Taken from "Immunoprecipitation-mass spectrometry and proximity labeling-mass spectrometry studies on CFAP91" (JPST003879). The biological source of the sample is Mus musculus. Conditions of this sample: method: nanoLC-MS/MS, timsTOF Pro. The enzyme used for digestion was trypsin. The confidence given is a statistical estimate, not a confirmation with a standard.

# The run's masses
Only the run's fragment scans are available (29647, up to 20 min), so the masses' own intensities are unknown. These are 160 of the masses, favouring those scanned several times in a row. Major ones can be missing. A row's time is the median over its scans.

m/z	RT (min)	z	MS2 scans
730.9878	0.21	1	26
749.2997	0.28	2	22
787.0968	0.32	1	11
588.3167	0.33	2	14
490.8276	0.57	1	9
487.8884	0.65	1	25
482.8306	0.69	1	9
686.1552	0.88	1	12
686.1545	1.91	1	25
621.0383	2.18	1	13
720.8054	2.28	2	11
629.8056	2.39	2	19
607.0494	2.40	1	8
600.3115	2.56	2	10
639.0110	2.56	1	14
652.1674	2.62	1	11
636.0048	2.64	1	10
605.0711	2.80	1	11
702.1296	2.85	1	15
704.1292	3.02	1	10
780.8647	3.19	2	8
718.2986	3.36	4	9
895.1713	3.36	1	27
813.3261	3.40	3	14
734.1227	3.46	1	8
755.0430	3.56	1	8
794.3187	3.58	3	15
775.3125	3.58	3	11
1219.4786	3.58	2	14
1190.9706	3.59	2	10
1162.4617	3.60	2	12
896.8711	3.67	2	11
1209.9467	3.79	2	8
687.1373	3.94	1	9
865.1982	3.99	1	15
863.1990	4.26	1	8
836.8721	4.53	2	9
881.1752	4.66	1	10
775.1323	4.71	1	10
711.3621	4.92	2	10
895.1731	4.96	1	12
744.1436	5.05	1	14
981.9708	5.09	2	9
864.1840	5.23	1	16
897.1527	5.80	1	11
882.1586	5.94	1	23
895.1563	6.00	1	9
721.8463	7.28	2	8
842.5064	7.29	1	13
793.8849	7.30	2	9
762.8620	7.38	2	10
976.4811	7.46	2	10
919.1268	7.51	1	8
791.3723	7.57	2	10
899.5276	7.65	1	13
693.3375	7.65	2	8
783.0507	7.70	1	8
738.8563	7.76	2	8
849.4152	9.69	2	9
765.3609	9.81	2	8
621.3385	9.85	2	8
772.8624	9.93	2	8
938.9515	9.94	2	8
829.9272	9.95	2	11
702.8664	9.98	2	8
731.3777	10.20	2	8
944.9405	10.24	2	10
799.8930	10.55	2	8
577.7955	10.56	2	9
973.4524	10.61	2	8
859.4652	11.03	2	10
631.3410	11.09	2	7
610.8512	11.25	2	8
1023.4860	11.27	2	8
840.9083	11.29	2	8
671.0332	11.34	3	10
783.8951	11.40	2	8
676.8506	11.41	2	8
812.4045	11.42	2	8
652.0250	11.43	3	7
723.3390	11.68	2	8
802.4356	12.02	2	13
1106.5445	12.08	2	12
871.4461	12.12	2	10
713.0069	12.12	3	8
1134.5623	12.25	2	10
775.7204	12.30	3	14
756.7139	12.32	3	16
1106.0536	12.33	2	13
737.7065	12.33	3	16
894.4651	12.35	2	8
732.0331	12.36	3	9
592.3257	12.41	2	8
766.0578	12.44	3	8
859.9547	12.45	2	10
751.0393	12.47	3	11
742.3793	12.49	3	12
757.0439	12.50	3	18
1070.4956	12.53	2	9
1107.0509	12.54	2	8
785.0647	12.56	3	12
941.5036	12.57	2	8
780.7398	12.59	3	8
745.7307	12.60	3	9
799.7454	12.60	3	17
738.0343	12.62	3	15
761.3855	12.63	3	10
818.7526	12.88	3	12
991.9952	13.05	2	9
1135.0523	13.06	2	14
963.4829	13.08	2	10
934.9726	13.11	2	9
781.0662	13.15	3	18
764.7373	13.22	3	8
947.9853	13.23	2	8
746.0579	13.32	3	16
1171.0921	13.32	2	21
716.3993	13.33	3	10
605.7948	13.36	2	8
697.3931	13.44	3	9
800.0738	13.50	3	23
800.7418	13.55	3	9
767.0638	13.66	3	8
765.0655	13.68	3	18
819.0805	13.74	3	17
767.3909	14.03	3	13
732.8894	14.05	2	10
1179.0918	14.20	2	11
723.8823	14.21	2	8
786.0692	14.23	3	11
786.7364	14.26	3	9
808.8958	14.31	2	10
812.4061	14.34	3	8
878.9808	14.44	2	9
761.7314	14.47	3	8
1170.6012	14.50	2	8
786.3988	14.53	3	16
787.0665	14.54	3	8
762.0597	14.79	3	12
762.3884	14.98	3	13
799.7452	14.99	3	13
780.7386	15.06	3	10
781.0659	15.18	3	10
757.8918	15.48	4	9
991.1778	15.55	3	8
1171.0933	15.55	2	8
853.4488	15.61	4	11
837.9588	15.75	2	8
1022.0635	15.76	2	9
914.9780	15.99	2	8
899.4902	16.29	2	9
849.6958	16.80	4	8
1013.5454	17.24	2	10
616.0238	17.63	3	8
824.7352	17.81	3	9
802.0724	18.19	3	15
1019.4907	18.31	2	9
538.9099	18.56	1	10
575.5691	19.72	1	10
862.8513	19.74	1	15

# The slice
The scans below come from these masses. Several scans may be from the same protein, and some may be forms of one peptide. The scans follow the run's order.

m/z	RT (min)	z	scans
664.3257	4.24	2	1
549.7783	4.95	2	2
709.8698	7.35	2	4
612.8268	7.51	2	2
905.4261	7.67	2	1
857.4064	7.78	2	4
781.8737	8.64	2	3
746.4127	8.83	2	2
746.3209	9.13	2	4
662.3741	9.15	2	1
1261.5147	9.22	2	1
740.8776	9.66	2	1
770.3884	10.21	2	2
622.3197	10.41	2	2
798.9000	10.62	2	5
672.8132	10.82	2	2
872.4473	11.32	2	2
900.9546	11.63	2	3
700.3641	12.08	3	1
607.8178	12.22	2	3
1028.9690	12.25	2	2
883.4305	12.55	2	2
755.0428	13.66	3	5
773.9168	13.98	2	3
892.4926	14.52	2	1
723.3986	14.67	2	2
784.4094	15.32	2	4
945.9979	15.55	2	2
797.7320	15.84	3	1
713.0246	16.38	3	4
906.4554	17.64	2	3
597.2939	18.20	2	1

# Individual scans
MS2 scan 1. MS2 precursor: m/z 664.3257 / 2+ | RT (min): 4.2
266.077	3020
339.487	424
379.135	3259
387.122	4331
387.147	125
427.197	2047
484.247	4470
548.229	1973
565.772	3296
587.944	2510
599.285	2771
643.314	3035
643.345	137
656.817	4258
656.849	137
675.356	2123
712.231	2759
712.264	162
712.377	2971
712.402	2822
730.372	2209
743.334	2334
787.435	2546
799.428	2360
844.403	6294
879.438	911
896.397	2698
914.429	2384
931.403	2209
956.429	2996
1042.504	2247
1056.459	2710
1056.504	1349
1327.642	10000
Sequences that fit:
1. TPSKDSLDPDPR | 0.90
Protein: WD repeat-containing protein 62 (Wdr62, Q3U3T8)
Ion assignments:
266.077	3020 ?
339.487	424 ?
379.135	3259 ?
387.122	4331 ?
387.147	125 ?
427.197	2047 ?
484.247	4470 y4+
548.229	1973 ?
565.772	3296 ?
587.944	2510 ?
599.285	2771 y5+
643.314	3035 ?
643.345	137 ?
656.817	4258 ?
656.849	137 ?
675.356	2123 ?
712.231	2759 ?
712.264	162 ?
712.377	2971 ?
712.402	2822 ?
730.372	2209 ?
743.334	2334 ?
787.435	2546 ?
799.428	2360 ?
844.403	6294 b8+
879.438	911 ?
896.397	2698 y8-H2O+
914.429	2384 y8+
931.403	2209 ?
956.429	2996 ?
1042.504	2247 y9+
1056.459	2710 ?
1056.504	1349 b10+
1327.642	10000 ?

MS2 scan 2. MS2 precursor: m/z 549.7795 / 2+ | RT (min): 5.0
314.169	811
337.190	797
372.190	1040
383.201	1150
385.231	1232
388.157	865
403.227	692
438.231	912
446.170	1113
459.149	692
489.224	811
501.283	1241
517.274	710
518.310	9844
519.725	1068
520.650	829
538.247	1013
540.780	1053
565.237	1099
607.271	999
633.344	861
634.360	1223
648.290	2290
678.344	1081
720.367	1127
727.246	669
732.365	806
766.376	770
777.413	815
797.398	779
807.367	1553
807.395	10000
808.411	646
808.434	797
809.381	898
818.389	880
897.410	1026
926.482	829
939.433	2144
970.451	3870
Sequences that fit:
1. KYSSDPVFR | 0.99
Protein: Tetratricopeptide repeat protein 21B (Ttc21b, Q0HA38)
Ion assignments:
314.169	811 ?
337.190	797 ?
372.190	1040 ?
383.201	1150 ?
385.231	1232 ?
388.157	865 ?
403.227	692 ?
438.231	912 ?
446.170	1113 ?
459.149	692 ?
489.224	811 ?
501.283	1241 y4-NH3+
517.274	710 ?
518.310	9844 y4+
519.725	1068 ?
520.650	829 ?
538.247	1013 ?
540.780	1053 parent-H2O++
565.237	1099 ?
607.271	999 ?
633.344	861 y5+
634.360	1223 ?
648.290	2290 ?
678.344	1081 ?
720.367	1127 y6+
727.246	669 ?
732.365	806 ?
766.376	770 ?
777.413	815 ?
797.398	779 ?
807.367	1553 ?
807.395	10000 y7+
808.411	646 ?
808.434	797 ?
809.381	898 ?
818.389	880 ?
897.410	1026 ?
926.482	829 ?
939.433	2144 ?
970.451	3870 y8+

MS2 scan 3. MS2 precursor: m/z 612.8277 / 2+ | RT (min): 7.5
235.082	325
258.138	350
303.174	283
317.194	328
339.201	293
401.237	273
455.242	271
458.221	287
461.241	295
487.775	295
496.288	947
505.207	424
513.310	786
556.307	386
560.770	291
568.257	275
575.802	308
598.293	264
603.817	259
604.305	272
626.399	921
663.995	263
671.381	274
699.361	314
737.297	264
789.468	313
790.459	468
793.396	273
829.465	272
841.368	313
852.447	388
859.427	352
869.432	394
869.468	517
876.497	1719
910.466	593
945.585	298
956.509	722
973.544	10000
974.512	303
Sequences that fit:
1. [Carbamidomethyl]-GHPSYLPLQR | 0.60
2. GH[Carbamidomethyl]PSYLPLQR | 0.10
Protein: WD repeat-containing protein 62 (Wdr62, Q3U3T8), if the peptide is right
Ion assignments for the first candidate:
235.082	325 ?
258.138	350 ?
303.174	283 y2+
317.194	328 ?
339.201	293 internal-PLQ
401.237	273 ?
455.242	271 ?
458.221	287 ?
461.241	295 internal-PSYL
487.775	295 ?
496.288	947 y4-NH3+
505.207	424 ?
513.310	786 y4+
556.307	386 ?
560.770	291 ?
568.257	275 ?
575.802	308 ?
598.293	264 ?
603.817	259 parent-H2O++
604.305	272 parent-NH3++
626.399	921 y5+
663.995	263 ?
671.381	274 ?
699.361	314 ?
737.297	264 ?
789.468	313 y6+
790.459	468 ?
793.396	273 ?
829.465	272 ?
841.368	313 ?
852.447	388 ?
859.427	352 ?
869.432	394 ?
869.468	517 ?
876.497	1719 y7+
910.466	593 ?
945.585	298 ?
956.509	722 y8-NH3+
973.544	10000 y8+
974.512	303 ?

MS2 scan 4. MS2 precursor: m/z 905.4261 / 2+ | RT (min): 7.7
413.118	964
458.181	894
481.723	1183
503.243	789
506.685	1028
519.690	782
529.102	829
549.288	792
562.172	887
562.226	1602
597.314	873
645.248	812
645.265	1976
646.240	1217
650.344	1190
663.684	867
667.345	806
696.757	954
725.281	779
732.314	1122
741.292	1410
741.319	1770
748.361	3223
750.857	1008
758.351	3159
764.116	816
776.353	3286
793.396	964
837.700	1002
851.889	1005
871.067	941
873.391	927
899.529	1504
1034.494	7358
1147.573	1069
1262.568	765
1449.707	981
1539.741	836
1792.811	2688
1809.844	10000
Sequences that fit:
1. C[Carbamidomethyl]ISNSTLPTGETSVDTK | 0.90
Protein: Golgi-associated RAB2B interactor protein 3 (Garin3, Q5STT6)
Ion assignments:
413.118	964 ?
458.181	894 ?
481.723	1183 ?
503.243	789 ?
506.685	1028 ?
519.690	782 ?
529.102	829 ?
549.288	792 y5+
562.172	887 ?
562.226	1602 b5+
597.314	873 ?
645.248	812 ?
645.265	1976 b6-H2O+
646.240	1217 b6-NH3+
650.344	1190 y6+
663.684	867 ?
667.345	806 ?
696.757	954 ?
725.281	779 ?
732.314	1122 ?
741.292	1410 ?
741.319	1770 ?
748.361	3223 a7+
750.857	1008 ?
758.351	3159 b7-H2O+
764.116	816 ?
776.353	3286 b7+
793.396	964 ?
837.700	1002 ?
851.889	1005 ?
871.067	941 ?
873.391	927 ?
899.529	1504 ?
1034.494	7358 y10+
1147.573	1069 y11+
1262.568	765 ?
1449.707	981 y14+
1539.741	836 ?
1792.811	2688 ?
1809.844	10000 parent+

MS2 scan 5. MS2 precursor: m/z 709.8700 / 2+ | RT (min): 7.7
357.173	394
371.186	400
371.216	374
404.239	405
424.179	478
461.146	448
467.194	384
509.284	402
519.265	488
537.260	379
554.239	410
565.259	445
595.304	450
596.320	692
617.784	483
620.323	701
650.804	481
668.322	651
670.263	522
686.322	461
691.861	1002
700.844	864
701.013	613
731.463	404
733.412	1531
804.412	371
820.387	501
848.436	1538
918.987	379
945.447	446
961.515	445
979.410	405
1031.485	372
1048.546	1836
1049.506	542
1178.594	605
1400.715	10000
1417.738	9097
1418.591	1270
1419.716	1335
Sequences that fit:
1. QLESLDLTDEKK | 0.90
Protein: Protein FAM118B (Fam118b, Q8C569)
Ion assignments:
357.173	394 ?
371.186	400 b3+
371.216	374 ?
404.239	405 ?
424.179	478 ?
461.146	448 ?
467.194	384 ?
509.284	402 ?
519.265	488 y4+
537.260	379 ?
554.239	410 ?
565.259	445 ?
595.304	450 ?
596.320	692 ?
617.784	483 ?
620.323	701 y5+
650.804	481 ?
668.322	651 b6-H2O+
670.263	522 ?
686.322	461 b6+
691.861	1002 ?
700.844	864 ?
701.013	613 ?
731.463	404 ?
733.412	1531 y6+
804.412	371 ?
820.387	501 ?
848.436	1538 y7+
918.987	379 ?
945.447	446 ?
961.515	445 y8+
979.410	405 ?
1031.485	372 ?
1048.546	1836 y9+
1049.506	542 ?
1178.594	605 ?
1400.715	10000 ?
1417.738	9097 ?
1418.591	1270 ?
1419.716	1335 ?

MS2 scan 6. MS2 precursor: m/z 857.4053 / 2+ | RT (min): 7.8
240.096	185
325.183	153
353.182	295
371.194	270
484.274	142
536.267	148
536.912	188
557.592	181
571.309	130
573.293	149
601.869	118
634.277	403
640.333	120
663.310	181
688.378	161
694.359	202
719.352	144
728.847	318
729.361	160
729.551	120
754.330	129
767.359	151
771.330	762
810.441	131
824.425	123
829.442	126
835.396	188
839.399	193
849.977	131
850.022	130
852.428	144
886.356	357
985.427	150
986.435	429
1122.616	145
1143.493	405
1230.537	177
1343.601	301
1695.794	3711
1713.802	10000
Sequences that fit:
1. [Carbamidomethyl]-EALLSSAVDHGSDEAR | 0.50
2. E[Carbamidomethyl]ALLSSAVDHGSDEAR | 0.15
Protein: T-complex protein 1 subunit beta (Cct2, P80314), if the peptide is right
Ion assignments for the first candidate:
240.096	185 b2-H2O+
325.183	153 ?
353.182	295 b3-H2O+
371.194	270 b3+
484.274	142 b4+
536.267	148 ?
536.912	188 ?
557.592	181 ?
571.309	130 b5+
573.293	149 ?
601.869	118 ?
634.277	403 y6+
640.333	120 b6-H2O+
663.310	181 y13-H2O++
688.378	161 ?
694.359	202 ?
719.352	144 ?
728.847	318 y14++
729.361	160 b7+
729.551	120 ?
754.330	129 ?
767.359	151 ?
771.330	762 y7+
810.441	131 b8-H2O+
824.425	123 ?
829.442	126 ?
835.396	188 ?
839.399	193 ?
849.977	131 ?
850.022	130 ?
852.428	144 ?
886.356	357 y8+
985.427	150 y9+
986.435	429 ?
1122.616	145 ?
1143.493	405 y11+
1230.537	177 y12+
1343.601	301 y13+
1695.794	3711 ?
1713.802	10000 parent+

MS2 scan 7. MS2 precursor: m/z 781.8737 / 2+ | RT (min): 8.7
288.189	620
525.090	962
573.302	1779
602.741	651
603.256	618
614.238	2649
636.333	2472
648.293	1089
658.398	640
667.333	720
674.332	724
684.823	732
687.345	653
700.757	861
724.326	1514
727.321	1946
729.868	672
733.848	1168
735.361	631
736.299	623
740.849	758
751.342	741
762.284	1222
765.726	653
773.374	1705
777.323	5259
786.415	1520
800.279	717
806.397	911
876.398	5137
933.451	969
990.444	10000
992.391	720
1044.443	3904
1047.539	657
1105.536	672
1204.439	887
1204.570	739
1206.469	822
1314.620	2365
Sequences that fit:
1. VMQTLNVEMNNNR | 0.90
Protein: Testicular spindle-associated protein SHCBP1L (Shcbp1l, Q3TTP0)
Ion assignments:
288.189	620 ?
525.090	962 ?
573.302	1779 b5+
602.741	651 ?
603.256	618 ?
614.238	2649 ?
636.333	2472 ?
648.293	1089 y5+
658.398	640 ?
667.333	720 ?
674.332	724 ?
684.823	732 ?
687.345	653 b6+
700.757	861 ?
724.326	1514 ?
727.321	1946 ?
729.868	672 ?
733.848	1168 ?
735.361	631 ?
736.299	623 ?
740.849	758 ?
751.342	741 ?
762.284	1222 ?
765.726	653 ?
773.374	1705 parent-NH3++
777.323	5259 y6+
786.415	1520 b7+
800.279	717 ?
806.397	911 ?
876.398	5137 y7+
933.451	969 ?
990.444	10000 y8+
992.391	720 ?
1044.443	3904 ?
1047.539	657 ?
1105.536	672 ?
1204.439	887 ?
1204.570	739 y10+
1206.469	822 ?
1314.620	2365 y11-H2O+

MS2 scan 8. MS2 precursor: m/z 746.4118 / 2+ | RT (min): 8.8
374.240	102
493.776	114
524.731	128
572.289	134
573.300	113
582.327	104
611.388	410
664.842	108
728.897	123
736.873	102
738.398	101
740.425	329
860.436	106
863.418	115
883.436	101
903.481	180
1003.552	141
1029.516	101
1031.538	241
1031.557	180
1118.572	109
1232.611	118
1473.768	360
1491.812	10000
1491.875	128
Sequences that fit:
1. RVELIEYQSNIK | 0.90
Protein: Testicular spindle-associated protein SHCBP1L (Shcbp1l, Q3TTP0)
Ion assignments:
374.240	102 y3+
493.776	114 ?
524.731	128 ?
572.289	134 y5-NH3+
573.300	113 ?
582.327	104 ?
611.388	410 b5+
664.842	108 b11-NH3++
728.897	123 ?
736.873	102 ?
738.398	101 ?
740.425	329 b6+
860.436	106 ?
863.418	115 y7-H2O+
883.436	101 ?
903.481	180 b7+
1003.552	141 a8+
1029.516	101 ?
1031.538	241 ?
1031.557	180 b8+
1118.572	109 b9+
1232.611	118 b10+
1473.768	360 ?
1491.812	10000 parent+
1491.875	128 ?

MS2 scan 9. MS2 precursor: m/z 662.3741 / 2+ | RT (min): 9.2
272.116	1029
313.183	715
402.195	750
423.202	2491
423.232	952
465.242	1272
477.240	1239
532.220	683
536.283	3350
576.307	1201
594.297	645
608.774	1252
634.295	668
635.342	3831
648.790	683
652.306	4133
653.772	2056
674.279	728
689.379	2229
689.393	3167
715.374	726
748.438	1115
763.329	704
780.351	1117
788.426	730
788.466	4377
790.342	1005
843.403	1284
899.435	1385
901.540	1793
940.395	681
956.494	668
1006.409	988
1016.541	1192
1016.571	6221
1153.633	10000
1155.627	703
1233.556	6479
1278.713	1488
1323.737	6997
Sequences that fit:
1. [Carbamidomethyl]-IHDIVLVGGSTR | 0.65
2. [Carbamidomethyl]-IHDLVLVGGSTR | 0.20
Protein: Heat shock cognate 71 kDa protein (Hspa8, P63017) (or a close relative)
Ion assignments for the first candidate:
272.116	1029 ?
313.183	715 ?
402.195	750 ?
423.202	2491 b3+
423.232	952 ?
465.242	1272 internal-HDIV
477.240	1239 y5+
532.220	683 ?
536.283	3350 b4+
576.307	1201 y6+
594.297	645 ?
608.774	1252 ?
634.295	668 ?
635.342	3831 b5+
648.790	683 ?
652.306	4133 ?
653.772	2056 ?
674.279	728 ?
689.379	2229 ?
689.393	3167 y7+
715.374	726 ?
748.438	1115 b6+
763.329	704 ?
780.351	1117 ?
788.426	730 ?
788.466	4377 y8+
790.342	1005 ?
843.403	1284 ?
899.435	1385 ?
901.540	1793 y9+
940.395	681 ?
956.494	668 ?
1006.409	988 ?
1016.541	1192 ?
1016.571	6221 y10+
1153.633	10000 y11+
1155.627	703 ?
1233.556	6479 ?
1278.713	1488 ?
1323.737	6997 parent+

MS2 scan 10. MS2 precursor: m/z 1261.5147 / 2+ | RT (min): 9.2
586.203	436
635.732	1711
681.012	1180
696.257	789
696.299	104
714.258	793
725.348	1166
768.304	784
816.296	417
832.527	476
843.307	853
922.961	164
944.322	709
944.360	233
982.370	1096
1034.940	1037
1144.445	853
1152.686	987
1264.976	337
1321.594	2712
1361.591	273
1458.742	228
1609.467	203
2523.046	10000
Sequences that fit:
1. EYYEEETEAGPEDQQGDTYLR | 0.90
Protein: WD repeat-containing protein 62 (Wdr62, Q3U3T8)
Ion assignments:
586.203	436 ?
635.732	1711 ?
681.012	1180 ?
696.257	789 b5-H2O+
696.299	104 ?
714.258	793 b5+
725.348	1166 y13++
768.304	784 ?
816.296	417 ?
832.527	476 ?
843.307	853 b6+
922.961	164 ?
944.322	709 ?
944.360	233 b7+
982.370	1096 ?
1034.940	1037 ?
1144.445	853 b9+
1152.686	987 ?
1264.976	337 ?
1321.594	2712 y11+
1361.591	273 y12-NH3+
1458.742	228 ?
1609.467	203 ?
2523.046	10000 ?

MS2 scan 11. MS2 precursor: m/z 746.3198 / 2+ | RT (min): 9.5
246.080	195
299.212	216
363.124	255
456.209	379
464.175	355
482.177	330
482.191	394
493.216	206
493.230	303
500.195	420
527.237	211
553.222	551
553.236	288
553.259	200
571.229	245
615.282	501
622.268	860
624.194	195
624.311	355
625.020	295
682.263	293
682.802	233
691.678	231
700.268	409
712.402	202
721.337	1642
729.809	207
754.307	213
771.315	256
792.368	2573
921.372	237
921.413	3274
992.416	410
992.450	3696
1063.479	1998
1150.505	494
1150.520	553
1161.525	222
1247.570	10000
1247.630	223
Sequences that fit:
1. EDPSAAEAVEC[Carbamidomethyl]WK | 0.99
Protein: Testicular spindle-associated protein SHCBP1L (Shcbp1l, Q3TTP0)
Ion assignments:
246.080	195 ?
299.212	216 ?
363.124	255 ?
456.209	379 internal-PSAAE
464.175	355 ?
482.177	330 ?
482.191	394 b5-H2O+
493.216	206 y3+
493.230	303 ?
500.195	420 b5+
527.237	211 ?
553.222	551 b6-H2O+
553.236	288 ?
553.259	200 ?
571.229	245 b6+
615.282	501 y11-H2O++
622.268	860 y4+
624.194	195 ?
624.311	355 ?
625.020	295 ?
682.263	293 b7-H2O+
682.802	233 ?
691.678	231 ?
700.268	409 b7+
712.402	202 ?
721.337	1642 y5+
729.809	207 ?
754.307	213 ?
771.315	256 b8+
792.368	2573 y6+
921.372	237 ?
921.413	3274 y7+
992.416	410 ?
992.450	3696 y8+
1063.479	1998 y9+
1150.505	494 ?
1150.520	553 y10+
1161.525	222 ?
1247.570	10000 y11+
1247.630	223 ?

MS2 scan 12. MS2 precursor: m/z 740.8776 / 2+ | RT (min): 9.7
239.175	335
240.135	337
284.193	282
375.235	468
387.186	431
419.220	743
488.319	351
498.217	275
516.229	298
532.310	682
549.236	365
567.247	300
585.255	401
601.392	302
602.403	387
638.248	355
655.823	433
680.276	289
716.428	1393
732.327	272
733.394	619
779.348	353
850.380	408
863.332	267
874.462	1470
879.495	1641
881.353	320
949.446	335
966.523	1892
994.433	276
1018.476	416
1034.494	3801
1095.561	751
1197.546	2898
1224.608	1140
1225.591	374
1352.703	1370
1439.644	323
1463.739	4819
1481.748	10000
Sequences that fit:
1. VALYC[Carbamidomethyl]DQVLQGSK | 0.99
Protein: Testicular spindle-associated protein SHCBP1L (Shcbp1l, Q3TTP0)
Ion assignments:
239.175	335 ?
240.135	337 ?
284.193	282 b3+
375.235	468 ?
387.186	431 ?
419.220	743 y4+
488.319	351 ?
498.217	275 ?
516.229	298 ?
532.310	682 y5+
549.236	365 ?
567.247	300 ?
585.255	401 ?
601.392	302 ?
602.403	387 ?
638.248	355 ?
655.823	433 y11++
680.276	289 ?
716.428	1393 ?
732.327	272 ?
733.394	619 ?
779.348	353 ?
850.380	408 b7+
863.332	267 ?
874.462	1470 y8+
879.495	1641 ?
881.353	320 ?
949.446	335 b8+
966.523	1892 ?
994.433	276 ?
1018.476	416 ?
1034.494	3801 y9+
1095.561	751 ?
1197.546	2898 y10+
1224.608	1140 ?
1225.591	374 ?
1352.703	1370 ?
1439.644	323 ?
1463.739	4819 ?
1481.748	10000 ?
Likely co-fragmented peptide: EKEESYDLILSR, charge 2, m/z 741.38; its peaks: y3+ 375.235, b3+ 387.186, y4+ 488.319, b4+ 516.229, y6+ 716.428, y7+ 879.495, b7+ 881.353, y8+ 966.523, b8+ 994.433, y9+ 1095.561, y10+ 1224.608, y11+ 1352.703

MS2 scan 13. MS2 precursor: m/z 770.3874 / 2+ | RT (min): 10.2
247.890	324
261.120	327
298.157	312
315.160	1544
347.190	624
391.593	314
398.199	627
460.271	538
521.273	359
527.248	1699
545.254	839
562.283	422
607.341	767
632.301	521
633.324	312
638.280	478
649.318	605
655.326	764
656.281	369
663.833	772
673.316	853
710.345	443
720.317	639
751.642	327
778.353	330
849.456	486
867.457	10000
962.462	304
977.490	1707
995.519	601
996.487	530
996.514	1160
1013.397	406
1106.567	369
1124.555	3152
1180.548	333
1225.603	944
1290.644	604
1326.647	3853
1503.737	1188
Sequences that fit:
1. NVTTEQPYFIEAK | 0.99
Protein: Tetratricopeptide repeat protein 21B (Ttc21b, Q0HA38)
Ion assignments:
247.890	324 ?
261.120	327 internal-PY
298.157	312 ?
315.160	1544 b3+
347.190	624 y3+
391.593	314 ?
398.199	627 b4-H2O+
460.271	538 y4+
521.273	359 internal-PYFI
527.248	1699 b5-H2O+
545.254	839 b5+
562.283	422 ?
607.341	767 y5+
632.301	521 ?
633.324	312 ?
638.280	478 ?
649.318	605 ?
655.326	764 ?
656.281	369 b6-NH3+
663.833	772 y11++
673.316	853 b6+
710.345	443 ?
720.317	639 ?
751.642	327 ?
778.353	330 ?
849.456	486 y7-H2O+
867.457	10000 y7+
962.462	304 ?
977.490	1707 ?
995.519	601 y8+
996.487	530 ?
996.514	1160 ?
1013.397	406 ?
1106.567	369 ?
1124.555	3152 y9+
1180.548	333 ?
1225.603	944 y10+
1290.644	604 ?
1326.647	3853 y11+
1503.737	1188 ?

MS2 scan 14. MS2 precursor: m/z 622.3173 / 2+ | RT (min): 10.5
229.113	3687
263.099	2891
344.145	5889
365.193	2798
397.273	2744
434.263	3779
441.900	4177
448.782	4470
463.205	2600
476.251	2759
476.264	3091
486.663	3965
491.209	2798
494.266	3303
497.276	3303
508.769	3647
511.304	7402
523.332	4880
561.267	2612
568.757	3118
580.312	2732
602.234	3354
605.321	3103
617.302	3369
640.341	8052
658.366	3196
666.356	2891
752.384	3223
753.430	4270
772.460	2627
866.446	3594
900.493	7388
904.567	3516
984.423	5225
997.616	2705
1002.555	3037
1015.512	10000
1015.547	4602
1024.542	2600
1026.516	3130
Sequences that fit:
1. LDDFLELNHK | 0.99
Protein: Ubiquitin-like domain-containing CTD phosphatase 1 (Ublcp1, Q8BGR9)
Ion assignments:
229.113	3687 ?
263.099	2891 ?
344.145	5889 b3+
365.193	2798 internal-LNH
397.273	2744 ?
434.263	3779 ?
441.900	4177 ?
448.782	4470 ?
463.205	2600 ?
476.251	2759 ?
476.264	3091 ?
486.663	3965 ?
491.209	2798 b4+
494.266	3303 y4-NH3+
497.276	3303 ?
508.769	3647 ?
511.304	7402 y4+
523.332	4880 ?
561.267	2612 ?
568.757	3118 ?
580.312	2732 ?
602.234	3354 ?
605.321	3103 ?
617.302	3369 ?
640.341	8052 y5+
658.366	3196 ?
666.356	2891 ?
752.384	3223 ?
753.430	4270 y6+
772.460	2627 ?
866.446	3594 ?
900.493	7388 y7+
904.567	3516 ?
984.423	5225 ?
997.616	2705 ?
1002.555	3037 ?
1015.512	10000 y8+
1015.547	4602 ?
1024.542	2600 ?
1026.516	3130 ?

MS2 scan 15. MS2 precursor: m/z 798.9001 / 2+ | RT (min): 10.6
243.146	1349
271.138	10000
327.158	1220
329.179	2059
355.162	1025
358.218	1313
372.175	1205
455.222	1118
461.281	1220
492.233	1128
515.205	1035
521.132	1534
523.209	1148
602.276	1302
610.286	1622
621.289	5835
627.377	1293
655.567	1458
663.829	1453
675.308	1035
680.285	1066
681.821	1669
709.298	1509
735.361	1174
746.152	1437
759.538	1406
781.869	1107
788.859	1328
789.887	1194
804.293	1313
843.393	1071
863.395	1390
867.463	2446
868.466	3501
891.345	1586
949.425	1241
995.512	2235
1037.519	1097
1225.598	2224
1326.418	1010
Sequences that fit:
1. [Carbamidomethyl]-NVTTEQPYFIEAK | 0.40
Protein: Tetratricopeptide repeat protein 21B (Ttc21b, Q0HA38), if the peptide is right
Ion assignments:
243.146	1349 a2+
271.138	10000 b2+
327.158	1220 ?
329.179	2059 y3-H2O+
355.162	1025 b3-NH3+
358.218	1313 ?
372.175	1205 ?
455.222	1118 b4-H2O+
461.281	1220 ?
492.233	1128 ?
515.205	1035 ?
521.132	1534 ?
523.209	1148 ?
602.276	1302 b5+
610.286	1622 ?
621.289	5835 ?
627.377	1293 ?
655.567	1458 ?
663.829	1453 y11++
675.308	1035 ?
680.285	1066 ?
681.821	1669 ?
709.298	1509 ?
735.361	1174 ?
746.152	1437 ?
759.538	1406 ?
781.869	1107 ?
788.859	1328 ?
789.887	1194 parent-H2O++
804.293	1313 ?
843.393	1071 ?
863.395	1390 ?
867.463	2446 y7+
868.466	3501 ?
891.345	1586 ?
949.425	1241 ?
995.512	2235 y8+
1037.519	1097 ?
1225.598	2224 y10+
1326.418	1010 ?

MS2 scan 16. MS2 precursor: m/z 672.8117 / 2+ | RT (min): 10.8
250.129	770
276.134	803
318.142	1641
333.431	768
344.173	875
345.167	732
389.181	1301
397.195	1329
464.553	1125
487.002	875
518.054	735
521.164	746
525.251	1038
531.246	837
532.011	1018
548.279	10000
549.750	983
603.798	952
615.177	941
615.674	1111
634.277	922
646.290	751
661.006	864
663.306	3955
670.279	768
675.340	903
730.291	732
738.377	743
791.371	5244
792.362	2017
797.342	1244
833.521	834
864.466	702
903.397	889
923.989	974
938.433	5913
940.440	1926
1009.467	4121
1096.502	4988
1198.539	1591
Sequences that fit:
1. FTSAFQDPEFR | 0.99
Protein: Protein kintoun (Dnaaf2, Q8BPI1)
Ion assignments:
250.129	770 ?
276.134	803 internal-FQ
318.142	1641 b3-H2O+
333.431	768 ?
344.173	875 ?
345.167	732 ?
389.181	1301 b4-H2O+
397.195	1329 ?
464.553	1125 ?
487.002	875 ?
518.054	735 ?
521.164	746 ?
525.251	1038 ?
531.246	837 ?
532.011	1018 ?
548.279	10000 y4+
549.750	983 ?
603.798	952 ?
615.177	941 ?
615.674	1111 ?
634.277	922 ?
646.290	751 ?
661.006	864 ?
663.306	3955 y5+
670.279	768 ?
675.340	903 ?
730.291	732 ?
738.377	743 ?
791.371	5244 y6+
792.362	2017 ?
797.342	1244 b7+
833.521	834 ?
864.466	702 ?
903.397	889 ?
923.989	974 ?
938.433	5913 y7+
940.440	1926 ?
1009.467	4121 y8+
1096.502	4988 y9+
1198.539	1591 ?

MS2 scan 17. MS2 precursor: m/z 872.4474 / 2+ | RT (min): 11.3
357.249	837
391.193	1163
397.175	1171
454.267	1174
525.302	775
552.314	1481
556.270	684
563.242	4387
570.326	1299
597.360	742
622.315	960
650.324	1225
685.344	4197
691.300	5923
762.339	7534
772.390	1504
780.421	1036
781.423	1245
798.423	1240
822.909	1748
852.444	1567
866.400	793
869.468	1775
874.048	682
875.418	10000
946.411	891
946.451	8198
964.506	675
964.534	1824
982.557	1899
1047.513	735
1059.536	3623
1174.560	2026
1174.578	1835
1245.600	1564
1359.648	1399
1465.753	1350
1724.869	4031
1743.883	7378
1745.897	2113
Sequences that fit:
1. VTIANADLALAQGDTDR | 0.99
Protein: Tetratricopeptide repeat protein 21B (Ttc21b, Q0HA38)
Ion assignments:
357.249	837 ?
391.193	1163 y3+
397.175	1171 ?
454.267	1174 ?
525.302	775 ?
552.314	1481 b6-H2O+
556.270	684 ?
563.242	4387 y5+
570.326	1299 b6+
597.360	742 ?
622.315	960 ?
650.324	1225 ?
685.344	4197 b7+
691.300	5923 y6+
762.339	7534 y7+
772.390	1504 y15++
780.421	1036 b8-H2O+
781.423	1245 b8-NH3+
798.423	1240 b8+
822.909	1748 y16++
852.444	1567 b9-NH3+
866.400	793 ?
869.468	1775 b9+
874.048	682 ?
875.418	10000 y8+
946.411	891 ?
946.451	8198 y9+
964.506	675 ?
964.534	1824 b10-H2O+
982.557	1899 b10+
1047.513	735 ?
1059.536	3623 y10+
1174.560	2026 ?
1174.578	1835 y11+
1245.600	1564 y12+
1359.648	1399 y13+
1465.753	1350 ?
1724.869	4031 ?
1743.883	7378 parent+
1745.897	2113 ?

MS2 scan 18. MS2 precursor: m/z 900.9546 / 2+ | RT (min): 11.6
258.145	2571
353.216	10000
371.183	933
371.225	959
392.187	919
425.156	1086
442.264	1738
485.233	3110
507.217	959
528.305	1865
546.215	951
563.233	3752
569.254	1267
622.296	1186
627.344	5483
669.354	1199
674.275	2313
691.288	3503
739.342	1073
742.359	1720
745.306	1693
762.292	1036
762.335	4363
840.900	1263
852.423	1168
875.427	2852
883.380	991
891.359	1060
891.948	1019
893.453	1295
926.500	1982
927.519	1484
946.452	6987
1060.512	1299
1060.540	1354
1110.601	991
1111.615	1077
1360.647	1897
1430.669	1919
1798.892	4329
Compared with scan 17, this peptide measures about 57.01 Da heavier. Shared peaks include that scan's y5+, y6+, y7+, y8+ and y9+. Shifted by that mass: that scan's b6+ to 627.344, b7+ to 742.359, b9+ to 926.500.
Sequences that fit:
1. [Carbamidomethyl]-VTIANADLALAQGDTDR | 0.75
Protein: Tetratricopeptide repeat protein 21B (Ttc21b, Q0HA38), if the peptide is right
Ion assignments:
258.145	2571 b2+
353.216	10000 b3-H2O+
371.183	933 ?
371.225	959 b3+
392.187	919 ?
425.156	1086 ?
442.264	1738 b4+
485.233	3110 ?
507.217	959 ?
528.305	1865 ?
546.215	951 y5-NH3+
563.233	3752 y5+
569.254	1267 ?
622.296	1186 ?
627.344	5483 b6+
669.354	1199 ?
674.275	2313 y6-NH3+
691.288	3503 y6+
739.342	1073 ?
742.359	1720 b7+
745.306	1693 y7-NH3+
762.292	1036 ?
762.335	4363 y7+
840.900	1263 ?
852.423	1168 ?
875.427	2852 y8+
883.380	991 ?
891.359	1060 ?
891.948	1019 parent-H2O++
893.453	1295 ?
926.500	1982 b9+
927.519	1484 ?
946.452	6987 y9+
1060.512	1299 ?
1060.540	1354 ?
1110.601	991 b11+
1111.615	1077 ?
1360.647	1897 ?
1430.669	1919 y14+
1798.892	4329 ?

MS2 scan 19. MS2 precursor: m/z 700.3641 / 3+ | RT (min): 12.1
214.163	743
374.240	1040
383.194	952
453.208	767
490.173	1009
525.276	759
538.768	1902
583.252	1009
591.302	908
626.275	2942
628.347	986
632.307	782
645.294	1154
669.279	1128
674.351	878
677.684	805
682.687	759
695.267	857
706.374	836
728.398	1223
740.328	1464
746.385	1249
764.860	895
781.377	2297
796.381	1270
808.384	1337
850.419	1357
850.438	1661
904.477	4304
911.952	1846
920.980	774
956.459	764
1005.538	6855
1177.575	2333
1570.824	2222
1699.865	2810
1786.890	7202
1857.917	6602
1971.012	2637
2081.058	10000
Sequences that fit:
1. QLASEDISHITPTQGFNIK | 0.99
Protein: ADP-ribosylation factor-like protein 3 (Arl3, Q9WUL7)
Ion assignments:
214.163	743 ?
374.240	1040 y3+
383.194	952 b4-NH3+
453.208	767 internal-DISH
490.173	1009 ?
525.276	759 ?
538.768	1902 b10-H2O++
583.252	1009 ?
591.302	908 ?
626.275	2942 b6-H2O+
628.347	986 y11++
632.307	782 ?
645.294	1154 internal-PTQGFN
669.279	1128 ?
674.351	878 ?
677.684	805 ?
682.687	759 ?
695.267	857 ?
706.374	836 y6+
728.398	1223 y13++
740.328	1464 ?
746.385	1249 ?
764.860	895 ?
781.377	2297 b15-NH3++
796.381	1270 ?
808.384	1337 ?
850.419	1357 ?
850.438	1661 y15++
904.477	4304 y8+
911.952	1846 b17-NH3++
920.980	774 ?
956.459	764 ?
1005.538	6855 y9+
1177.575	2333 b11-H2O+
1570.824	2222 y14+
1699.865	2810 y15+
1786.890	7202 y16+
1857.917	6602 y17+
1971.012	2637 y18+
2081.058	10000 ?

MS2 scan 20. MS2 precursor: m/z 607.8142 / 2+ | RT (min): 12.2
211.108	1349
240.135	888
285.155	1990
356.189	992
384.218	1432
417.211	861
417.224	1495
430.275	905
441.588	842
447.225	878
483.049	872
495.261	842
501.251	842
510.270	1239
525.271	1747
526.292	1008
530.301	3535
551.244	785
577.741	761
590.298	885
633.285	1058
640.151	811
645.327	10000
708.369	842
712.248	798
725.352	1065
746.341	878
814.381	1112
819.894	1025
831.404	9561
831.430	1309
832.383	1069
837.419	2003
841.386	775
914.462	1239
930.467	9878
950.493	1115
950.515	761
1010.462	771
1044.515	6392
Sequences that fit:
1. [Carbamidomethyl]-LNVWDIGGQR | 0.85
Protein: ADP-ribosylation factor-like protein 3 (Arl3, Q9WUL7)
Ion assignments:
211.108	1349 ?
240.135	888 ?
285.155	1990 b2+
356.189	992 internal-IGGQ
384.218	1432 b3+
417.211	861 ?
417.224	1495 y4+
430.275	905 ?
441.588	842 ?
447.225	878 ?
483.049	872 ?
495.261	842 ?
501.251	842 ?
510.270	1239 ?
525.271	1747 ?
526.292	1008 ?
530.301	3535 y5+
551.244	785 ?
577.741	761 ?
590.298	885 ?
633.285	1058 ?
640.151	811 ?
645.327	10000 y6+
708.369	842 ?
712.248	798 ?
725.352	1065 ?
746.341	878 ?
814.381	1112 y7-NH3+
819.894	1025 ?
831.404	9561 y7+
831.430	1309 ?
832.383	1069 ?
837.419	2003 b7-H2O+
841.386	775 ?
914.462	1239 ?
930.467	9878 y8+
950.493	1115 ?
950.515	761 ?
1010.462	771 ?
1044.515	6392 y9+

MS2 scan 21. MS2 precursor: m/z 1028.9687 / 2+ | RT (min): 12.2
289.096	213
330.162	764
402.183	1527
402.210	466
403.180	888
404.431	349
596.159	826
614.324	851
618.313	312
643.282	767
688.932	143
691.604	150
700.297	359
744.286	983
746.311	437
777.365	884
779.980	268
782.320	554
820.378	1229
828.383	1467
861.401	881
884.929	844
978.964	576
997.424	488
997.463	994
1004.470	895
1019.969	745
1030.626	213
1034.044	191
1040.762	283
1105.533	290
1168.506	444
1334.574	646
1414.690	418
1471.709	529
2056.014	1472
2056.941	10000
Sequences that fit:
1. [Carbamidomethyl]-AC[Carbamidomethyl]LPSGTFLTC[Carbamidomethyl]SSDNTIR | 0.40
Protein: WD repeat-containing protein 62 (Wdr62, Q3U3T8), if the peptide is right
Ion assignments:
289.096	213 b2+
330.162	764 ?
402.183	1527 b3+
402.210	466 ?
403.180	888 ?
404.431	349 ?
596.159	826 ?
614.324	851 ?
618.313	312 y5+
643.282	767 b6+
688.932	143 ?
691.604	150 ?
700.297	359 ?
744.286	983 ?
746.311	437 ?
777.365	884 ?
779.980	268 ?
782.320	554 ?
820.378	1229 ?
828.383	1467 y15++
861.401	881 ?
884.929	844 y16++
978.964	576 ?
997.424	488 ?
997.463	994 ?
1004.470	895 b9+
1019.969	745 parent-H2O++
1030.626	213 ?
1034.044	191 ?
1040.762	283 ?
1105.533	290 b10+
1168.506	444 ?
1334.574	646 b12-H2O+
1414.690	418 y12+
1471.709	529 y13+
2056.014	1472 ?
2056.941	10000 parent+

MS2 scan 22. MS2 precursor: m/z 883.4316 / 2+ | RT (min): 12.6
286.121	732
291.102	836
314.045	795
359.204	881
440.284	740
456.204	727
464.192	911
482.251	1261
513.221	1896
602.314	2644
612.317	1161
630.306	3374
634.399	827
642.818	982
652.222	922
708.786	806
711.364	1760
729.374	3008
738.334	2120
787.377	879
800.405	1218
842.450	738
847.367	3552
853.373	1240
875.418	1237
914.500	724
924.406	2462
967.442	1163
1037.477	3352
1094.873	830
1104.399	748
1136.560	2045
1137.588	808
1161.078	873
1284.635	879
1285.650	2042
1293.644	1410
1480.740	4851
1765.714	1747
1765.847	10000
Sequences that fit:
1. SDSLAGVVIADSEYPSR | 0.90
Protein: Synaptobrevin homolog YKT6 (Ykt6, Q9CQW1)
Ion assignments:
286.121	732 ?
291.102	836 ?
314.045	795 ?
359.204	881 y3+
440.284	740 ?
456.204	727 b5-H2O+
464.192	911 ?
482.251	1261 ?
513.221	1896 b6-H2O+
602.314	2644 a7+
612.317	1161 ?
630.306	3374 b7+
634.399	827 ?
642.818	982 ?
652.222	922 ?
708.786	806 ?
711.364	1760 b8-H2O+
729.374	3008 b8+
738.334	2120 y6+
787.377	879 ?
800.405	1218 ?
842.450	738 b9+
847.367	3552 ?
853.373	1240 y7+
875.418	1237 ?
914.500	724 ?
924.406	2462 y8+
967.442	1163 ?
1037.477	3352 y9+
1094.873	830 ?
1104.399	748 ?
1136.560	2045 y10+
1137.588	808 ?
1161.078	873 ?
1284.635	879 ?
1285.650	2042 ?
1293.644	1410 ?
1480.740	4851 ?
1765.714	1747 ?
1765.847	10000 parent+

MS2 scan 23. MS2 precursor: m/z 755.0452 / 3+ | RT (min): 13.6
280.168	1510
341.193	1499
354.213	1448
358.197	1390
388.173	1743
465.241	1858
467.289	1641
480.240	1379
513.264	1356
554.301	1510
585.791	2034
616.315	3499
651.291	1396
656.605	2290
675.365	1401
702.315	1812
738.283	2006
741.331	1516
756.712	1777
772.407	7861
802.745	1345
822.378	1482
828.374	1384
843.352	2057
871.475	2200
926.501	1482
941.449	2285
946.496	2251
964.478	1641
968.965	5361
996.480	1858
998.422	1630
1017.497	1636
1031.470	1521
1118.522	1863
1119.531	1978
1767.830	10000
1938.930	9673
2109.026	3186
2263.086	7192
Sequences that fit:
1. GPAVGIDLGTTYSC[Carbamidomethyl]VGVFQHGK | 0.90
Protein: Heat shock cognate 71 kDa protein (Hspa8, P63017)
Ion assignments:
280.168	1510 ?
341.193	1499 y3+
354.213	1448 ?
358.197	1390 y6++
388.173	1743 ?
465.241	1858 ?
467.289	1641 ?
480.240	1379 ?
513.264	1356 ?
554.301	1510 ?
585.791	2034 ?
616.315	3499 y5+
651.291	1396 ?
656.605	2290 ?
675.365	1401 ?
702.315	1812 ?
738.283	2006 ?
741.331	1516 ?
756.712	1777 ?
772.407	7861 y7+
802.745	1345 ?
822.378	1482 ?
828.374	1384 ?
843.352	2057 ?
871.475	2200 y8+
926.501	1482 ?
941.449	2285 y17++
946.496	2251 ?
964.478	1641 ?
968.965	5361 ?
996.480	1858 ?
998.422	1630 ?
1017.497	1636 ?
1031.470	1521 ?
1118.522	1863 y10+
1119.531	1978 y10+ isotope
1767.830	10000 ?
1938.930	9673 y18+
2109.026	3186 y20+
2263.086	7192 ?

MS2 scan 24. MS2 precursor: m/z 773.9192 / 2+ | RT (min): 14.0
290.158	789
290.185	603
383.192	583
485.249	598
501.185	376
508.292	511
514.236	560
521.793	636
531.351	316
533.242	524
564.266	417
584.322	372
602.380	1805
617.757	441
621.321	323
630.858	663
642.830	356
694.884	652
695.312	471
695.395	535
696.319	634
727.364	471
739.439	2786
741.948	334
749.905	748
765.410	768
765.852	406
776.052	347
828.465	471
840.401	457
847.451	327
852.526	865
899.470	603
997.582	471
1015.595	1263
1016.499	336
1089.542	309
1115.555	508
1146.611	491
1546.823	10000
Sequences that fit:
1. SAELMYLHAVLATK | 0.99
Protein: Tetratricopeptide repeat protein 21B (Ttc21b, Q0HA38)
Ion assignments:
290.158	789 ?
290.185	603 ?
383.192	583 b4-H2O+
485.249	598 internal-YLHA
501.185	376 ?
508.292	511 y9++
514.236	560 b5-H2O+
521.793	636 ?
531.351	316 y5+
533.242	524 ?
564.266	417 ?
584.322	372 ?
602.380	1805 y6+
617.757	441 ?
621.321	323 ?
630.858	663 ?
642.830	356 ?
694.884	652 y12++
695.312	471 b6+
695.395	535 ?
696.319	634 ?
727.364	471 ?
739.439	2786 y7+
741.948	334 ?
749.905	748 ?
765.410	768 parent-NH3++
765.852	406 ?
776.052	347 ?
828.465	471 ?
840.401	457 ?
847.451	327 ?
852.526	865 y8+
899.470	603 ?
997.582	471 y9-H2O+
1015.595	1263 y9+
1016.499	336 b9+
1089.542	309 ?
1115.555	508 b10+
1146.611	491 y10+
1546.823	10000 parent+

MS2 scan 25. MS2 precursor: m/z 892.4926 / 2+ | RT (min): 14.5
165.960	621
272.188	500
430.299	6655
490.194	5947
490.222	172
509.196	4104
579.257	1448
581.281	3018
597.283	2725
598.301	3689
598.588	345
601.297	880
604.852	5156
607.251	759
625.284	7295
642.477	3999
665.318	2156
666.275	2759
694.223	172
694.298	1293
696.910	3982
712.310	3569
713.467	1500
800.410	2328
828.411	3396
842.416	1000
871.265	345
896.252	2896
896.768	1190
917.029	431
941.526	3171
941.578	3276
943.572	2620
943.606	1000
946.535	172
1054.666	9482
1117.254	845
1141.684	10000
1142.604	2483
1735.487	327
Sequences that fit:
1. EPETSVSLNNAVIVLAK | 0.90
Protein: Protein kintoun (Dnaaf2, Q8BPI1)
Ion assignments:
165.960	621 ?
272.188	500 ?
430.299	6655 y4+
490.194	5947 ?
490.222	172 ?
509.196	4104 ?
579.257	1448 ?
581.281	3018 ?
597.283	2725 ?
598.301	3689 ?
598.588	345 ?
601.297	880 ?
604.852	5156 ?
607.251	759 ?
625.284	7295 b6-H2O+
642.477	3999 ?
665.318	2156 ?
666.275	2759 ?
694.223	172 ?
694.298	1293 ?
696.910	3982 ?
712.310	3569 b7-H2O+
713.467	1500 ?
800.410	2328 ?
828.411	3396 ?
842.416	1000 ?
871.265	345 ?
896.252	2896 ?
896.768	1190 ?
917.029	431 ?
941.526	3171 ?
941.578	3276 y9+
943.572	2620 ?
943.606	1000 ?
946.535	172 ?
1054.666	9482 y10+
1117.254	845 ?
1141.684	10000 y11+
1142.604	2483 ?
1735.487	327 ?

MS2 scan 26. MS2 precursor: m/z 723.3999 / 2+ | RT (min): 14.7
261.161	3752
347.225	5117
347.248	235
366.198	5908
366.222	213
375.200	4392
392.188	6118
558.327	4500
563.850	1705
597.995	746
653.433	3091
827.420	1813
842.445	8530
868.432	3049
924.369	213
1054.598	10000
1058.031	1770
Sequences that fit:
1. FLMVIFHNPSLK | 0.90
Protein: Protein disulfide-isomerase-like protein of the testis (Pdilt, Q9DAN1)
Ion assignments:
261.161	3752 b2+
347.225	5117 y3+
347.248	235 ?
366.198	5908 ?
366.222	213 ?
375.200	4392 ?
392.188	6118 ?
558.327	4500 y5+
563.850	1705 ?
597.995	746 ?
653.433	3091 ?
827.420	1813 ?
842.445	8530 y7+
868.432	3049 ?
924.369	213 ?
1054.598	10000 y9+
1058.031	1770 ?

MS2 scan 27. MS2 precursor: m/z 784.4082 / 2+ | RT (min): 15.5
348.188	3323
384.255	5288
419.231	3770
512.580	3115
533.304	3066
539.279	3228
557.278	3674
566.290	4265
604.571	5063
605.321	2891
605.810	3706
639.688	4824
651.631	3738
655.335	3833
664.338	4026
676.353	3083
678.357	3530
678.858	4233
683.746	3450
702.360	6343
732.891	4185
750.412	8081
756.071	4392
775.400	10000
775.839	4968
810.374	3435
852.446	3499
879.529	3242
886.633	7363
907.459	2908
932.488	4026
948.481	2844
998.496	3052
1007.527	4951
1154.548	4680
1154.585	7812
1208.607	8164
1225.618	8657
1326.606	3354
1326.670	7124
Sequences that fit:
1. LQTAFQEALDLYR | 0.99
Protein: WD repeat-containing protein 62 (Wdr62, Q3U3T8)
Ion assignments:
348.188	3323 ?
384.255	5288 ?
419.231	3770 ?
512.580	3115 ?
533.304	3066 ?
539.279	3228 ?
557.278	3674 ?
566.290	4265 y4+
604.571	5063 ?
605.321	2891 ?
605.810	3706 ?
639.688	4824 ?
651.631	3738 ?
655.335	3833 ?
664.338	4026 ?
676.353	3083 ?
678.357	3530 ?
678.858	4233 ?
683.746	3450 ?
702.360	6343 ?
732.891	4185 ?
750.412	8081 y6+
756.071	4392 ?
775.400	10000 parent-H2O++
775.839	4968 ?
810.374	3435 ?
852.446	3499 ?
879.529	3242 ?
886.633	7363 ?
907.459	2908 ?
932.488	4026 ?
948.481	2844 ?
998.496	3052 ?
1007.527	4951 y8+
1154.548	4680 ?
1154.585	7812 y9+
1208.607	8164 y10-NH3+
1225.618	8657 y10+
1326.606	3354 ?
1326.670	7124 y11+

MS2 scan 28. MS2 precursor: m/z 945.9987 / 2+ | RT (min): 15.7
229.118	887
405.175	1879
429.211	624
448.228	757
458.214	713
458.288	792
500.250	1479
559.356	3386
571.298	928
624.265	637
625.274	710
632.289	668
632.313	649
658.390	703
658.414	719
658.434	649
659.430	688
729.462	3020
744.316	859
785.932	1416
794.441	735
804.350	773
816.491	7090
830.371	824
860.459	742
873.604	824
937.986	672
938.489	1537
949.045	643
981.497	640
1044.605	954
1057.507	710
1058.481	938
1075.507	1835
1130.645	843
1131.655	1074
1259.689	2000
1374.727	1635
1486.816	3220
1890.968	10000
Sequences that fit:
1. TAMTLNESNISAVTGLIR | 0.90
Protein: Tetratricopeptide repeat protein 21B (Ttc21b, Q0HA38)
Ion assignments:
229.118	887 ?
405.175	1879 b4+
429.211	624 ?
448.228	757 ?
458.214	713 ?
458.288	792 ?
500.250	1479 b5-H2O+
559.356	3386 y5+
571.298	928 ?
624.265	637 ?
625.274	710 ?
632.289	668 ?
632.313	649 b6+
658.390	703 ?
658.414	719 ?
658.434	649 y6+
659.430	688 ?
729.462	3020 y7+
744.316	859 b7-NH3+
785.932	1416 y15-NH3++
794.441	735 y15++
804.350	773 ?
816.491	7090 y8+
830.371	824 b8-H2O+
860.459	742 ?
873.604	824 ?
937.986	672 ?
938.489	1537 ?
949.045	643 ?
981.497	640 ?
1044.605	954 ?
1057.507	710 b10-H2O+
1058.481	938 b10-NH3+
1075.507	1835 b10+
1130.645	843 y11+
1131.655	1074 y11+ isotope
1259.689	2000 y12+
1374.727	1635 ?
1486.816	3220 y14+
1890.968	10000 ?

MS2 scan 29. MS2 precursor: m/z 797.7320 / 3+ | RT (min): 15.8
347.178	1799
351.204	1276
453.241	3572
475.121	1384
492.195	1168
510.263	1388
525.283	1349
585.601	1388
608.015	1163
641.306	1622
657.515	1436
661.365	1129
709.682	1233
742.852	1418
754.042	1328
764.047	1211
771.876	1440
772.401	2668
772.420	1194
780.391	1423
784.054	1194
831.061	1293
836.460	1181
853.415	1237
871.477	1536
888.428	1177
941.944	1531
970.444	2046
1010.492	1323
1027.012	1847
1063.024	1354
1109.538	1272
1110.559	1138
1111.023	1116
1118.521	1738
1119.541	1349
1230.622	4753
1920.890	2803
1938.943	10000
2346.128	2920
Relative to scan 23, the neutral mass is about 128.06 Da heavier. Recurring here: that scan's y7+, y8+, y10+ and y18+.
Sequences that fit:
1. KGPAVGIDLGTTYSC[Carbamidomethyl]VGVFQHGK | 0.60
Protein: Heat shock cognate 71 kDa protein (Hspa8, P63017), if the peptide is right
Ion assignments:
347.178	1799 ?
351.204	1276 ?
453.241	3572 ?
475.121	1384 ?
492.195	1168 ?
510.263	1388 ?
525.283	1349 ?
585.601	1388 ?
608.015	1163 ?
641.306	1622 y11++
657.515	1436 ?
661.365	1129 ?
709.682	1233 ?
742.852	1418 ?
754.042	1328 ?
764.047	1211 ?
771.876	1440 ?
772.401	2668 y7+
772.420	1194 ?
780.391	1423 ?
784.054	1194 ?
831.061	1293 ?
836.460	1181 ?
853.415	1237 ?
871.477	1536 y8+
888.428	1177 ?
941.944	1531 ?
970.444	2046 ?
1010.492	1323 y19-H2O++
1027.012	1847 ?
1063.024	1354 ?
1109.538	1272 ?
1110.559	1138 ?
1111.023	1116 ?
1118.521	1738 y10+
1119.541	1349 ?
1230.622	4753 ?
1920.890	2803 y18-H2O+
1938.943	10000 y18+
2346.128	2920 ?

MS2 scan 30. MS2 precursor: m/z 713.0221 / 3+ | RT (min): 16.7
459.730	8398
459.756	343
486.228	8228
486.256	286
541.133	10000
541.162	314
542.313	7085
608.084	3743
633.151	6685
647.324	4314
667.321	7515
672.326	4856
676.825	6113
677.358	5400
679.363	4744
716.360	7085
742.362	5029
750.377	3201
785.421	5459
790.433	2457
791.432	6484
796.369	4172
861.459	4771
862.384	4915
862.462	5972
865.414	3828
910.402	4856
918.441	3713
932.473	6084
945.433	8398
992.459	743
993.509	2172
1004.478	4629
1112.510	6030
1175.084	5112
Sequences that fit:
1. NKQDVSLC[Carbamidomethyl]SLMALMYVHK | 0.90
Protein: Tetratricopeptide repeat protein 21B (Ttc21b, Q0HA38)
Ion assignments:
459.730	8398 ?
459.756	343 ?
486.228	8228 b4+
486.256	286 ?
541.133	10000 ?
541.162	314 ?
542.313	7085 ?
608.084	3743 ?
633.151	6685 ?
647.324	4314 ?
667.321	7515 ?
672.326	4856 b6+
676.825	6113 y11++
677.358	5400 ?
679.363	4744 ?
716.360	7085 ?
742.362	5029 ?
750.377	3201 ?
785.421	5459 b7+
790.433	2457 y6+
791.432	6484 ?
796.369	4172 b14++
861.459	4771 y7+
862.384	4915 ?
862.462	5972 ?
865.414	3828 ?
910.402	4856 ?
918.441	3713 b16-H2O++
932.473	6084 ?
945.433	8398 b8+
992.459	743 ?
993.509	2172 ?
1004.478	4629 ?
1112.510	6030 ?
1175.084	5112 ?

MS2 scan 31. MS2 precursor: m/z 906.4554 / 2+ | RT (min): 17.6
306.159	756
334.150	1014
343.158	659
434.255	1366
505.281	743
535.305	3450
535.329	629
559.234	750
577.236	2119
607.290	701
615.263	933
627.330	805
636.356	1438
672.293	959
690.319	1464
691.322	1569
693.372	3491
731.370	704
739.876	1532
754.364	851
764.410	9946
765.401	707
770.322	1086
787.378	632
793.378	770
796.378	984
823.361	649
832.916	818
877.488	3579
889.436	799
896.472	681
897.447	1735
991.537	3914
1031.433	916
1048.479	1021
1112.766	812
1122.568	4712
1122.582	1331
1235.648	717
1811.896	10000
Sequences that fit:
1. FWQDLMNIAGTTLSSK | 0.99
Protein: T-complex protein 1 subunit beta (Cct2, P80314)
Ion assignments:
306.159	756 a2+
334.150	1014 b2+
343.158	659 ?
434.255	1366 y4+
505.281	743 ?
535.305	3450 y5+
535.329	629 ?
559.234	750 b4-H2O+
577.236	2119 b4+
607.290	701 ?
615.263	933 ?
627.330	805 ?
636.356	1438 y6+
672.293	959 ?
690.319	1464 b5+
691.322	1569 ?
693.372	3491 y7+
731.370	704 y14-NH3++
739.876	1532 y14++
754.364	851 ?
764.410	9946 y8+
765.401	707 ?
770.322	1086 ?
787.378	632 ?
793.378	770 ?
796.378	984 ?
823.361	649 ?
832.916	818 y15++
877.488	3579 y9+
889.436	799 ?
896.472	681 ?
897.447	1735 parent-H2O++
991.537	3914 y10+
1031.433	916 ?
1048.479	1021 b8+
1112.766	812 ?
1122.568	4712 ?
1122.582	1331 y11+
1235.648	717 y12+
1811.896	10000 parent+

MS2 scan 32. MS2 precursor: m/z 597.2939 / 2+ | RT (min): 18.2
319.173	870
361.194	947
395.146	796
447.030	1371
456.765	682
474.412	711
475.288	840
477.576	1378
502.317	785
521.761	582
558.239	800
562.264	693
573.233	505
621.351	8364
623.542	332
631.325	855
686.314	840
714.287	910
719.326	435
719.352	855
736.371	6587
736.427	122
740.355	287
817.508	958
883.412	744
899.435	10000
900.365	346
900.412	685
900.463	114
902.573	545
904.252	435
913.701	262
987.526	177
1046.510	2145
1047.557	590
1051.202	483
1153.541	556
Sequences that fit:
1. FFYDFLWR | 0.99
Protein: Testicular spindle-associated protein SHCBP1L (Shcbp1l, Q3TTP0)
Ion assignments:
319.173	870 ?
361.194	947 y2+
395.146	796 ?
447.030	1371 ?
456.765	682 ?
474.412	711 ?
475.288	840 ?
477.576	1378 ?
502.317	785 ?
521.761	582 ?
558.239	800 ?
562.264	693 internal-DFLW
573.233	505 b4+
621.351	8364 y4+
623.542	332 ?
631.325	855 ?
686.314	840 ?
714.287	910 ?
719.326	435 ?
719.352	855 y5-NH3+
736.371	6587 y5+
736.427	122 ?
740.355	287 ?
817.508	958 ?
883.412	744 ?
899.435	10000 y6+
900.365	346 ?
900.412	685 ?
900.463	114 ?
902.573	545 ?
904.252	435 ?
913.701	262 ?
987.526	177 ?
1046.510	2145 y7+
1047.557	590 ?
1051.202	483 ?
1153.541	556 ?

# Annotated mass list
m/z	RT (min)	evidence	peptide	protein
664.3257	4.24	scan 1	TPSKDSLDPDPR	Wdr62
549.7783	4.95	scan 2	KYSSDPVFR	Ttc21b
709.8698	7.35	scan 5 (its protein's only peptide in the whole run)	QLESLDLTDEKK	Fam118b (rests on one peptide)
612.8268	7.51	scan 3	[Carbamidomethyl]-GHPSYLPLQR (uncertain)	Wdr62, if the peptide is right
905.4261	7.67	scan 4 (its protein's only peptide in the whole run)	C[Carbamidomethyl]ISNSTLPTGETSVDTK	Garin3 (rests on one peptide)
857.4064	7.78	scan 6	[Carbamidomethyl]-EALLSSAVDHGSDEAR (only a guess)	Cct2, if the peptide is right
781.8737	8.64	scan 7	VMQTLNVEMNNNR	Shcbp1l
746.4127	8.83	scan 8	RVELIEYQSNIK	Shcbp1l
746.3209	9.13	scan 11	EDPSAAEAVEC[Carbamidomethyl]WK	Shcbp1l
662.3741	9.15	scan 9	[Carbamidomethyl]-IHDIVLVGGSTR (I or L uncertain)	Hspa8 (or a close relative)
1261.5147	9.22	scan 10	EYYEEETEAGPEDQQGDTYLR	Wdr62
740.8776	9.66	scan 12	VALYC[Carbamidomethyl]DQVLQGSK	Shcbp1l
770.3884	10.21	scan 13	NVTTEQPYFIEAK	Ttc21b
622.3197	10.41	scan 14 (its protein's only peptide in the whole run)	LDDFLELNHK	Ublcp1 (rests on one peptide)
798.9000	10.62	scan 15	[Carbamidomethyl]-NVTTEQPYFIEAK (only a guess)	Ttc21b, if the peptide is right
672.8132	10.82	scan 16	FTSAFQDPEFR	Dnaaf2
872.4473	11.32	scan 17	VTIANADLALAQGDTDR	Ttc21b
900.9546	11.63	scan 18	[Carbamidomethyl]-VTIANADLALAQGDTDR (uncertain)	Ttc21b, if the peptide is right
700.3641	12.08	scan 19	QLASEDISHITPTQGFNIK	Arl3
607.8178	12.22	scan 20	[Carbamidomethyl]-LNVWDIGGQR	Arl3
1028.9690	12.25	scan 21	[Carbamidomethyl]-AC[Carbamidomethyl]LPSGTFLTC[Carbamidomethyl]SSDNTIR (only a guess)	Wdr62, if the peptide is right
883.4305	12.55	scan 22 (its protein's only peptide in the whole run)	SDSLAGVVIADSEYPSR	Ykt6 (rests on one peptide)
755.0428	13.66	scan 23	GPAVGIDLGTTYSC[Carbamidomethyl]VGVFQHGK	Hspa8
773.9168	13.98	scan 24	SAELMYLHAVLATK	Ttc21b
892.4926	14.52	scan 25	EPETSVSLNNAVIVLAK	Dnaaf2
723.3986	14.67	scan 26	FLMVIFHNPSLK	Pdilt
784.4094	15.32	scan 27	LQTAFQEALDLYR	Wdr62
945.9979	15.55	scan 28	TAMTLNESNISAVTGLIR	Ttc21b
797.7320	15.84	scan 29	KGPAVGIDLGTTYSC[Carbamidomethyl]VGVFQHGK (uncertain)	Hspa8, if the peptide is right
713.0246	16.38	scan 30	NKQDVSLC[Carbamidomethyl]SLMALMYVHK	Ttc21b
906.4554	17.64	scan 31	FWQDLMNIAGTTLSSK	Cct2
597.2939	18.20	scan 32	FFYDFLWR	Shcbp1l

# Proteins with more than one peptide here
- Scans 1, 10 and 27: 3 peptides of WD repeat-containing protein 62 (Wdr62, Q3U3T8). These scans cover residues 814-825, 979-999 and 1423-1435 of its 1523 residues. Scans 3 and 21 may belong here too.
- Scans 2, 13, 17, 24, 28 and 30: 6 peptides of Tetratricopeptide repeat protein 21B (Ttc21b, Q0HA38). These scans cover residues 32-40, 65-82, 349-366, 394-407, 655-671 and 678-690 of its 1315 residues. Scans 15 and 18 may belong here too.
- Scans 7, 8, 11, 12 and 32: 5 peptides of Testicular spindle-associated protein SHCBP1L (Shcbp1l, Q3TTP0). These scans cover residues 109-121, 244-251, 300-324 and 613-625 of its 639 residues.
- Scans 9 and 23: 2 peptides of Heat shock cognate 71 kDa protein (Hspa8, P63017). These scans cover residues 4-25 and 331-342 of its 646 residues. 1 of the peptides could also come from a close relative. Scan 29 may belong here too.
- Scans 16 and 25: 2 peptides of Protein kintoun (Dnaaf2, Q8BPI1). These scans cover residues 23-33 and 561-577 of its 814 residues.
- Scans 19 and 20: 2 peptides of ADP-ribosylation factor-like protein 3 (Arl3, Q9WUL7). These scans cover residues 36-54 and 63-72 of its 182 residues.